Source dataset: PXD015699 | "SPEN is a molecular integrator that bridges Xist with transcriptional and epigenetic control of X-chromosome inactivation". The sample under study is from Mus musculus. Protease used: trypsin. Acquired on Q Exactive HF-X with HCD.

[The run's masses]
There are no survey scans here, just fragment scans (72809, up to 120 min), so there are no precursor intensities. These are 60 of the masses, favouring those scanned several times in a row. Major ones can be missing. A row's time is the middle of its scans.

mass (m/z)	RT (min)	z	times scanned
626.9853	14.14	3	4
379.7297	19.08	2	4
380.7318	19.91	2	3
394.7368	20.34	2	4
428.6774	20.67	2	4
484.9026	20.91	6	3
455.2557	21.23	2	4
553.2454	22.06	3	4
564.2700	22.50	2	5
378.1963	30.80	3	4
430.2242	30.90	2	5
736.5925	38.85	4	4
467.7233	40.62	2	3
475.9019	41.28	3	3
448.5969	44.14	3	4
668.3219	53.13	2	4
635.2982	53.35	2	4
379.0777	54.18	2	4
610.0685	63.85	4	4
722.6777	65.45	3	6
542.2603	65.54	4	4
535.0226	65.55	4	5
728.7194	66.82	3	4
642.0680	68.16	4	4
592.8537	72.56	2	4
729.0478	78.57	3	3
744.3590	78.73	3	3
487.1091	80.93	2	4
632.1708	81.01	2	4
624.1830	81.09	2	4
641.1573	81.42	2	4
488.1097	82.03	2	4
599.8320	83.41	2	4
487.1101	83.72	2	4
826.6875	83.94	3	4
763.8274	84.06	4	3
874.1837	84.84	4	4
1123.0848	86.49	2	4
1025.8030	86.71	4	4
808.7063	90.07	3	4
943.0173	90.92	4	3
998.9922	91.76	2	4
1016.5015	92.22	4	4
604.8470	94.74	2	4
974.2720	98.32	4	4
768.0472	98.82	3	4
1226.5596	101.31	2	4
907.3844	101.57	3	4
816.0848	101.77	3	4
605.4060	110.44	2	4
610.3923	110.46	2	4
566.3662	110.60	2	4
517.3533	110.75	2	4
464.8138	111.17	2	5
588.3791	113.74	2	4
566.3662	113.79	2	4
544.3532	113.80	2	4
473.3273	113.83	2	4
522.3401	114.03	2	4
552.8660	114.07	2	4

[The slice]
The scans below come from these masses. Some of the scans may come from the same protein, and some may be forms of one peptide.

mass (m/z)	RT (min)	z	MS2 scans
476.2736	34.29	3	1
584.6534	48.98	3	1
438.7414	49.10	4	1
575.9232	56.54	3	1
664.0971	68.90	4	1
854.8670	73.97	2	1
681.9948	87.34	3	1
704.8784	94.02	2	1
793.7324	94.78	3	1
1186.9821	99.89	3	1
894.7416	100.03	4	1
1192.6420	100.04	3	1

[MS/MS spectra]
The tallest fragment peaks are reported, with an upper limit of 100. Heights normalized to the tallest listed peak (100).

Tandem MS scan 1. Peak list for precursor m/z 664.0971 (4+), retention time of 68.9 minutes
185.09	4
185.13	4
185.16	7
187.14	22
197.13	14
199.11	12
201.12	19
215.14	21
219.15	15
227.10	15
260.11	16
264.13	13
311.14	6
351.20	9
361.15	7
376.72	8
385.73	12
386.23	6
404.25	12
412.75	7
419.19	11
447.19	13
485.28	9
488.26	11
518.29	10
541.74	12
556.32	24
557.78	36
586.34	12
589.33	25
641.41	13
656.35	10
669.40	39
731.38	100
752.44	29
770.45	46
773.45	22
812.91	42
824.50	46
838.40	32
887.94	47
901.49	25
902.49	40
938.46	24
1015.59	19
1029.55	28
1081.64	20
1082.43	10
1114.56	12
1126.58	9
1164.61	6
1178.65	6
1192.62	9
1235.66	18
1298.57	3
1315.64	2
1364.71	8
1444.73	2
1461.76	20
Identified fragments:
| m/z | ion |
|---|---|
| 731.38 | y13++ |
| 770.45 | b7+ |
| 812.91 | y14++ |
| 902.49 | y8+ |
| 669.40 | b6+ |
| 752.44 | b7-H2O+ |
| 1029.55 | b9+ |
| 589.33 | y5+ |
| 901.49 | b8+ |
| 556.32 | b5+ |
| 187.14 | internal LT-CO |
| 773.45 | y7+ |
| 215.14 | internal LT |
| 1461.76 | y13+ |
| 1235.66 | y11+ |
| 260.11 | internal MQ |
| 227.10 | internal PE |
| 197.13 | internal LT-H2O |
| 641.41 | a6+ |
| 447.19 | internal YPEG |
| 385.73 | b7++ |
| 199.11 | internal PE-CO |
| 404.25 | y3+ |
| 518.29 | y4+ |
| 1192.62 | b10+ |
| 1364.71 | y12+ |
| 376.72 | b7-H2O++ |
| 361.15 | internal TMQ |
| 1178.65 | y10+ |
| 1164.61 | a10+ |
| 185.13 | internal AL |
| 1444.73 | y13-NH3+ |
Candidate: TRQLGLTMQYPEGYLEALANKEK
Conf.: 99%

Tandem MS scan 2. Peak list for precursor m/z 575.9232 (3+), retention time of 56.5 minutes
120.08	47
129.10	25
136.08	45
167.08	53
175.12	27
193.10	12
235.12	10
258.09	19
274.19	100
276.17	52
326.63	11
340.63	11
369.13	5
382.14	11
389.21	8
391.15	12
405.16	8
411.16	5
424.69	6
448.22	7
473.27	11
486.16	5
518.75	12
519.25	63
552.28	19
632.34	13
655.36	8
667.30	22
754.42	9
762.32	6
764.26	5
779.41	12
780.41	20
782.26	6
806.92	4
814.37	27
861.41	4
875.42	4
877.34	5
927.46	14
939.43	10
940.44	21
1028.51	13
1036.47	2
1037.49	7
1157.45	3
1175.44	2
Identified fragments:
| m/z | ion |
|---|---|
| 274.19 | y2+ |
| 120.08 | Imm-F |
| 136.08 | Imm-Y |
| 814.37 | y6+ |
| 175.12 | y1+ |
| 667.30 | y5+ |
| 552.28 | y4+ |
| 927.46 | y7+ |
| 1028.51 | y8+ |
| 391.15 | b7-H2O++ |
| 340.63 | b6-H2O++ |
| 389.21 | y3+ |
| 411.16 | internal DGHT |
| 486.16 | b4-H2O+ |
| 1157.45 | b10-NH3+ |
Candidate: QMEDGHTLFDYDVR
Conf.: 99%

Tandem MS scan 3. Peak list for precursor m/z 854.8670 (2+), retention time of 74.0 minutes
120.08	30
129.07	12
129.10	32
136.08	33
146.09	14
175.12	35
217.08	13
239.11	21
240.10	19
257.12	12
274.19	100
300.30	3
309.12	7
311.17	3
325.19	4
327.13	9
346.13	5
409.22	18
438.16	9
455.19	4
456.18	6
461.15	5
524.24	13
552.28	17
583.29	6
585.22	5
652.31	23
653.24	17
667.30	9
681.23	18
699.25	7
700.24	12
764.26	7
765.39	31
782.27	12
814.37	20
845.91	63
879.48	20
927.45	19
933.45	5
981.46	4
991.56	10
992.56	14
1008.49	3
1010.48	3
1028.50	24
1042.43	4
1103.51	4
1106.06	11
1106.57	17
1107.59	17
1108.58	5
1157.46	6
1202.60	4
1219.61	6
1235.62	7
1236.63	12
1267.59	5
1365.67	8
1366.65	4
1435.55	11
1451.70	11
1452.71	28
Relative to scan 2, the neutral mass is about 17.03 Da lighter. The peaks in common include that scan's y1+, y2+, y4+, y5+, y6+, y7+ and y8+.
Identified fragments:
| m/z | ion |
|---|---|
| 274.19 | y2+ |
| 175.12 | y1+ |
| 136.08 | Imm-Y |
| 120.08 | Imm-F |
| 1028.50 | y8+ |
| 814.37 | y6+ |
| 927.45 | y7+ |
| 681.23 | b6+ |
| 552.28 | y4+ |
| 653.24 | a6+ |
| 1435.55 | b12+ |
| 667.30 | y5+ |
| 764.26 | b7-H2O+ |
| 1157.46 | b10+ |
| 583.29 | y9++ |
| 1042.43 | b9+ |
Candidate: [Gln->pyro-Glu]-QMEDGHTLFDYDVR
Conf.: 99%
Probably co-isolated: QQSEEDLLLQDFSR, 2+, precursor 854.41. Ions: b2+ 257.12, y3+ 409.22, y4+ 524.24, y5+ 652.31, y6+ 765.39, y8+ 991.56, y12+ 1451.70

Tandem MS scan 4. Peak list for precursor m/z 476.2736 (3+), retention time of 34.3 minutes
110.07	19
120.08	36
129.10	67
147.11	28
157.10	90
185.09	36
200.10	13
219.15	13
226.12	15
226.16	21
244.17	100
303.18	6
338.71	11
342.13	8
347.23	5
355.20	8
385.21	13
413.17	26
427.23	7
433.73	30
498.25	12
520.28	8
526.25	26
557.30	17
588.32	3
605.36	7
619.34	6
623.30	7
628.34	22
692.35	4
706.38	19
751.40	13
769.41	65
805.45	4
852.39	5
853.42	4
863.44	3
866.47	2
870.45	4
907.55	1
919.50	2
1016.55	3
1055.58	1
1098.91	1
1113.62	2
Identified fragments:
| m/z | ion |
|---|---|
| 244.17 | y2+ |
| 129.10 | y1-H2O+ |
| 120.08 | Imm-F |
| 147.11 | y1+ |
| 226.16 | y2-H2O+ |
| 706.38 | y6+ |
| 557.30 | y10++ |
| 520.28 | y4+ |
| 355.20 | y3-H2O+ |
| 619.34 | y5+ |
| 303.18 | b6-NH3++ |
| 805.45 | y7+ |
| 1016.55 | y9+ |
| 919.50 | y8+ |
| 907.55 | b9+ |
Candidate: KGKPPNVSVFEPK
Conf.: 99%

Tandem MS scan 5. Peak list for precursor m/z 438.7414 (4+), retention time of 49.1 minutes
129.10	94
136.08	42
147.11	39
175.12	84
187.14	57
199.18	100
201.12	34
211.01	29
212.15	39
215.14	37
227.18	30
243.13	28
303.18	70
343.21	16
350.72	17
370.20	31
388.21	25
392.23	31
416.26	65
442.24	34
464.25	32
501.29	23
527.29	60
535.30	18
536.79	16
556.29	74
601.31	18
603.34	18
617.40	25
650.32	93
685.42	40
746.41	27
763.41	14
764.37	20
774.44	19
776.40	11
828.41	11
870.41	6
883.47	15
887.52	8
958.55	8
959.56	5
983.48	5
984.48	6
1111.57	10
Identified fragments:
| m/z | ion |
|---|---|
| 175.12 | y1+ |
| 556.29 | b9++ |
| 303.18 | y2+ |
| 416.26 | y3+ |
| 527.29 | y4-NH3+ |
| 442.24 | b7++ |
| 746.41 | b6+ |
| 883.47 | b7+ |
| 1111.57 | b9+ |
Candidate: KIEEVFHVEPQLQR
Conf.: 90%

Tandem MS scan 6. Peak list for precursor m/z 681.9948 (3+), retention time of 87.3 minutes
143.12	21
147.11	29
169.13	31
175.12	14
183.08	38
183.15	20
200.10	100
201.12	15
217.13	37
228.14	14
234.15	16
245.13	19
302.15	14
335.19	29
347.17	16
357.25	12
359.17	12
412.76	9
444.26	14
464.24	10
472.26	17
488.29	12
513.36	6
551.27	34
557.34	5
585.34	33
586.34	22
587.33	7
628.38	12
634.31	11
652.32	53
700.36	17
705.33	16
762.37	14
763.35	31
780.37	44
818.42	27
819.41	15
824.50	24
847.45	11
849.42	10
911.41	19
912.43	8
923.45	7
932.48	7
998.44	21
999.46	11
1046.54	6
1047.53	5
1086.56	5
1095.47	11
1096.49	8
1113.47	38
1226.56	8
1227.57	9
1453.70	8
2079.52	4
Identified fragments:
| m/z | ion |
|---|---|
| 200.10 | b2+ |
| 652.32 | y6+ |
| 780.37 | y7+ |
| 1113.47 | y10+ |
| 183.08 | b2-NH3+ |
| 217.13 | internal FP-CO |
| 551.27 | y5+ |
| 585.34 | internal PFGGLL |
| 763.35 | y7-NH3+ |
| 335.19 | y3+ |
| 147.11 | y1+ |
| 818.42 | b8+ |
| 998.44 | y9+ |
| 911.41 | y8+ |
| 245.13 | internal FP |
| 472.26 | internal PFGGL |
| 705.33 | b7+ |
| 347.17 | b3+ |
| 234.15 | y2+ |
| 228.14 | internal GGL |
| 762.37 | y7-H2O+ |
| 302.15 | internal PFG |
| 359.17 | internal PFGG |
| 1095.47 | y10-H2O+ |
| 634.31 | y6-H2O+ |
| 464.24 | y4+ |
| 1227.57 | y11+ isotope |
| 1226.56 | y11+ |
| 1453.70 | y14+ |
| 1046.54 | b10+ |
Candidate: AQFPFGGLLDSMQTSETSK
Conf.: 99%

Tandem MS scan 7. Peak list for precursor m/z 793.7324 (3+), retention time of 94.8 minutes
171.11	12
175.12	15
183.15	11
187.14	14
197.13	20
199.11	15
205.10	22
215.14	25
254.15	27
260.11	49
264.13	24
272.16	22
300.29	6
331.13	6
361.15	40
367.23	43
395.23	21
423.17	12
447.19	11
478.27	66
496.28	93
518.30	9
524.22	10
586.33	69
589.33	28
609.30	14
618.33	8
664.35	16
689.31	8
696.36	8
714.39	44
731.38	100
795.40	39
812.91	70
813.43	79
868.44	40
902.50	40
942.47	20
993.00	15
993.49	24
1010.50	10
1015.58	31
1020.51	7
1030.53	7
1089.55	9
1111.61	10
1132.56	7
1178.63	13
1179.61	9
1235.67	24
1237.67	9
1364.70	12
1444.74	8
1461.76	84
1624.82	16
Compared with scan 1, this peptide measures about 274.18 Da lighter. Shared peaks include that scan's y5+, y8+, y10+, y11+, y12+, y13+, y13++ and y14++. Moved by the same mass: scan 1's b6+ to 395.23 (b4+ here), b7+ to 496.28 (b5+ here).
Identified fragments:
| m/z | ion |
|---|---|
| 731.38 | y13++ |
| 496.28 | b5+ |
| 1461.76 | y13+ |
| 812.91 | y14++ |
| 478.27 | b5-H2O+ |
| 260.11 | internal MQ |
| 367.23 | a4+ |
| 361.15 | internal TMQ |
| 902.50 | y8+ |
| 868.44 | y15-NH3++ |
| 1015.58 | y9+ |
| 589.33 | y5+ |
| 254.15 | a3+ |
| 215.14 | internal LT |
| 1235.67 | y11+ |
| 993.49 | y17++ isotope |
| 264.13 | b3-H2O+ |
| 272.16 | internal GLT |
| 395.23 | b4+ |
| 942.47 | y16++ |
| 197.13 | a2+ |
| 1624.82 | y14+ |
| 993.00 | y17++ |
| 187.14 | internal LT-CO |
| 609.30 | b6-H2O+ |
| 1178.63 | y10+ |
| 1364.70 | y12+ |
| 423.17 | internal MQY |
| 171.11 | internal LG |
| 447.19 | internal YPEG |
| 524.22 | internal TMQY |
| 518.30 | y4+ |
| 618.33 | y11++ |
| 1444.74 | y13-NH3+ |
Candidate: [Gln->pyro-Glu]-QLGLTMQYPEGYLEALANKEK
Conf.: 99%

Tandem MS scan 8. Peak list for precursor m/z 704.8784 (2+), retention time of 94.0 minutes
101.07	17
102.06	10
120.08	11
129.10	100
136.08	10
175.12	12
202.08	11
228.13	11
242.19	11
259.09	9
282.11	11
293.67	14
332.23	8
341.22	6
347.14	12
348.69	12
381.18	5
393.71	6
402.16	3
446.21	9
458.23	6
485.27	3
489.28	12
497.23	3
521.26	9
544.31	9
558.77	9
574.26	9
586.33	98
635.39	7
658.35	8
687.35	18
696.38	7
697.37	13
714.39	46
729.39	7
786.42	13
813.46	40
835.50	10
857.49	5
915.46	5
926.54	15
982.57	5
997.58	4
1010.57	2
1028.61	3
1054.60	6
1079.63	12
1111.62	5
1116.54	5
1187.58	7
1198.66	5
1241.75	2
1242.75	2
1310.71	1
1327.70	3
Identified fragments:
| m/z | ion |
|---|---|
| 1079.63 | y9+ |
| 175.12 | y1+ |
| 120.08 | Imm-F |
| 835.50 | y7+ |
| 102.06 | a1+ |
| 259.09 | b2+ |
| 635.39 | y5+ |
| 982.57 | y8+ |
Candidate: EEAPFSLLFLSR
Conf.: 90%

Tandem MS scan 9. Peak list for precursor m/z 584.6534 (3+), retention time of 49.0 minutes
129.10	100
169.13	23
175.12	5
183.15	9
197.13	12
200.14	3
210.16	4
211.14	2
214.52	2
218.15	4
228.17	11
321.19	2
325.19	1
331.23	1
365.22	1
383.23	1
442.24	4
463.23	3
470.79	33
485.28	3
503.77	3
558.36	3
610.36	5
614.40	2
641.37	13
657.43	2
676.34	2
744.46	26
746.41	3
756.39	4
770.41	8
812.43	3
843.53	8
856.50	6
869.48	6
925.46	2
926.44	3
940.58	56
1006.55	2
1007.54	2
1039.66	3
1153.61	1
Same neutral mass as scan 5, at another charge and at about the same time. Shared peaks include that scan's b6+, b7++ and y1+.
Identified fragments:
| m/z | ion |
|---|---|
| 641.37 | y5+ |
| 770.41 | y6+ |
| 869.48 | y7+ |
| 175.12 | y1+ |
| 442.24 | b7++ |
| 746.41 | b6+ |
| 503.77 | y8++ |
| 812.43 | y13++ |
| 1006.55 | y8+ |
| 321.19 | y5++ |
| 1153.61 | y9+ |
Candidate: KIEEVFHVEPQLQR
Conf.: 90%

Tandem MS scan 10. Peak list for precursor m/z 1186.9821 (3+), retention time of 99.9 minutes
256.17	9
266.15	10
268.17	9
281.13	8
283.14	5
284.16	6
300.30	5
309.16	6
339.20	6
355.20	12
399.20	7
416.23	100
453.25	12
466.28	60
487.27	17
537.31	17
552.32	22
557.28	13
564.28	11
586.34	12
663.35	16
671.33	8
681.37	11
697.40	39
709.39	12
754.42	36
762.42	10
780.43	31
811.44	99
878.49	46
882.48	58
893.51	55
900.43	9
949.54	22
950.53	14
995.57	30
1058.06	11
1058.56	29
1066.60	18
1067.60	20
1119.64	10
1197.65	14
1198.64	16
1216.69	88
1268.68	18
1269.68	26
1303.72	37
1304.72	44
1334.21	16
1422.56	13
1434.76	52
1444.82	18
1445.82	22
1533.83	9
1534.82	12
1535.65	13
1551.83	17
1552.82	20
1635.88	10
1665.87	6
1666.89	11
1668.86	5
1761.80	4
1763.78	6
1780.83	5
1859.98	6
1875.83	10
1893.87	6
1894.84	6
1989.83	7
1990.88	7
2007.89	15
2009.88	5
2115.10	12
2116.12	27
Identified fragments:
| m/z | ion |
|---|---|
| 1216.69 | y12+ |
| 466.28 | y4+ |
| 893.51 | b10+ |
| 1434.76 | y14+ |
| 878.49 | y8+ |
| 1304.72 | y13+ isotope |
| 1303.72 | y13+ |
| 780.43 | b9+ |
| 2116.12 | y21+ isotope |
| 1445.82 | b16+ isotope |
| 552.32 | internal PAGVQV |
| 1444.82 | b16+ |
| 537.31 | y5+ |
| 557.28 | internal PQTVM |
| 453.25 | internal PAGVQ |
| 355.20 | internal VPTG |
| 709.39 | b8+ |
| 2115.10 | y21+ |
| 1058.06 | y21++ |
| 762.42 | b9-H2O+ |
| 1119.64 | y11+ |
| 266.15 | internal APP |
| 256.17 | b3+ |
| 268.17 | internal PGL |
| 1533.83 | y15+ |
| 1859.98 | y18+ |
| 339.20 | internal GPAL |
| 283.14 | internal GPQ |
Candidate: AIALGEGPALPAGVQVPTGPQTVMSPGLAPMLAPPPR
Conf.: 90%

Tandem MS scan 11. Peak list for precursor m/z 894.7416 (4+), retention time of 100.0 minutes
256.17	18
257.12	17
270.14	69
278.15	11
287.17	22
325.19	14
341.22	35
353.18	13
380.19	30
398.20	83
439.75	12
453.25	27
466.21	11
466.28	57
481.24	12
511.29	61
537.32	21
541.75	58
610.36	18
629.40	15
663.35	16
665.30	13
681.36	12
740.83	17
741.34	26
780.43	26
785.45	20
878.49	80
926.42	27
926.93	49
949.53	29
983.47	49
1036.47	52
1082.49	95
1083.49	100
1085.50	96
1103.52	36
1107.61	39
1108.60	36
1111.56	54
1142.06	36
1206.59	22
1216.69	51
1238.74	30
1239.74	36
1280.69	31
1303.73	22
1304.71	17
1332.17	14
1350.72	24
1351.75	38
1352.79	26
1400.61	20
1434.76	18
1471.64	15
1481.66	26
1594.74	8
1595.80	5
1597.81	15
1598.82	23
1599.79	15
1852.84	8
Identified fragments:
| m/z | ion |
|---|---|
| 878.49 | y8+ |
| 466.28 | y4+ |
| 1216.69 | y12+ |
| 949.53 | y9+ |
| 780.43 | b9+ |
| 1303.73 | y13+ |
| 537.32 | y5+ |
| 256.17 | b3+ |
| 1434.76 | y14+ |
| 439.75 | y8++ |
Candidate: AIALGEGPALP[Oxidation]AGVQVPTGPQTVMSPGLAPMLAPPPR via the M+1 peak
Conf.: 25%
Not ruled out: AIALGEGPALPAGVQVPTGPQTVM[Oxidation]SPGLAPMLAPPPR via the M+1 peak [25%]; AIALGEGPALPAGVQVP[Oxidation]TGPQTVMSPGLAPMLAPPPR via the M+1 peak [15%]; AIALGEGPALPAGVQVPTGP[Oxidation]QTVMSPGLAPMLAPPPR via the M+1 peak [15%]; other [20%]

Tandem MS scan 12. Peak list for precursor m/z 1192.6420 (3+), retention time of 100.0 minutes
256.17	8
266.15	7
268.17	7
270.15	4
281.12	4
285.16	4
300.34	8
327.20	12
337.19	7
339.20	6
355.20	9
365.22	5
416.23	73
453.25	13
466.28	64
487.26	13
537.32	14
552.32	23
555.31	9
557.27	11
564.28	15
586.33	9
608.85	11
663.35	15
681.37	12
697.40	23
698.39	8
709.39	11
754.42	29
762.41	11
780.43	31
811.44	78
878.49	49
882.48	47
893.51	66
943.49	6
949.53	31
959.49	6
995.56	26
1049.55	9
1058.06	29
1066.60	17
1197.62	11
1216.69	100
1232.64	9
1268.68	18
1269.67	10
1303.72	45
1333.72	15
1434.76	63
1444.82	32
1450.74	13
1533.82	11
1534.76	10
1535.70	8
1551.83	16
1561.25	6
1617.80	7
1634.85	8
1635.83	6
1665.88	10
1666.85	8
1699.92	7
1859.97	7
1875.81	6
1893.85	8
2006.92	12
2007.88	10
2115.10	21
Identified fragments:
| m/z | ion |
|---|---|
| 1216.69 | y12+ |
| 893.51 | b10+ |
| 466.28 | y4+ |
| 1434.76 | y14+ |
| 878.49 | y8+ |
| 1303.72 | y13+ |
| 780.43 | b9+ |
| 949.53 | y9+ |
| 1058.06 | y21++ |
| 2115.10 | y21+ |
| 537.32 | y5+ |
| 327.20 | internal VQV |
| 762.41 | b9-H2O+ |
| 1533.82 | y15+ |
| 709.39 | b8+ |
| 557.27 | internal PQTVM |
| 608.85 | y12++ |
| 1049.55 | y21-NH3++ |
| 355.20 | internal LP[Oxidation]AG |
| 555.31 | b6+ |
| 256.17 | b3+ |
| 268.17 | internal PGL |
| 1859.97 | y18+ |
| 266.15 | internal APP |
| 339.20 | internal GPAL |
| 285.16 | internal GVQ |
Candidate: AIALGEGPALP[Oxidation]AGVQVPTGPQTVMSPGLAPMLAPPPR via the M+1 peak
Conf.: 75%
Not ruled out: AIALGEGPALPAGVQVPTGP[Oxidation]QTVMSPGLAPMLAPPPR via the M+1 peak [5%]; AIALGEGPALPAGVQVP[Oxidation]TGPQTVMSPGLAPMLAPPPR via the M+1 peak [5%]

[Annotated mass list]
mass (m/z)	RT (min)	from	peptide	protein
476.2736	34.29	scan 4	KGKPPNVSVFEPK	Sall3
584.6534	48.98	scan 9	KIEEVFHVEPQLQR	Uhrf1
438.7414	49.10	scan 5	KIEEVFHVEPQLQR	Uhrf1
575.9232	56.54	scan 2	QMEDGHTLFDYDVR	Uhrf1
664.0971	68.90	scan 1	TRQLGLTMQYPEGYLEALANKEK	Uhrf1
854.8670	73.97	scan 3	[Gln->pyro-Glu]-QMEDGHTLFDYDVR	Uhrf1
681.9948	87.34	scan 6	AQFPFGGLLDSMQTSETSK	Sall3
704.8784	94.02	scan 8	EEAPFSLLFLSR	Sall3
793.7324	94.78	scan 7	[Gln->pyro-Glu]-QLGLTMQYPEGYLEALANKEK	Uhrf1
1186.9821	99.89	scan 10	AIALGEGPALPAGVQVPTGPQTVMSPGLAPMLAPPPR	Sall3
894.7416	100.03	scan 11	AIALGEGPALP[Oxidation]AGVQVPTGPQTVMSPGLAPMLAPPPR via the M+1 peak (site uncertain)	Sall3
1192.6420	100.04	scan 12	AIALGEGPALP[Oxidation]AGVQVPTGPQTVMSPGLAPMLAPPPR via the M+1 peak (site uncertain)	Sall3

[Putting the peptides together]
- Scans 1, 2, 3, 5, 7 and 9: 4 peptides of E3 ubiquitin-protein ligase UHRF1 (Uhrf1, Q8VDF2). These scans cover residues 31-44, 51-64 and 602-624 of its 782 residues.
- Scans 4, 6, 8, 10, 11 and 12: 4 peptides of Sal-like protein 3 (Sall3, Q62255). These scans cover residues 405-417, 658-676, 978-989 and 1091-1127 of its 1320 residues.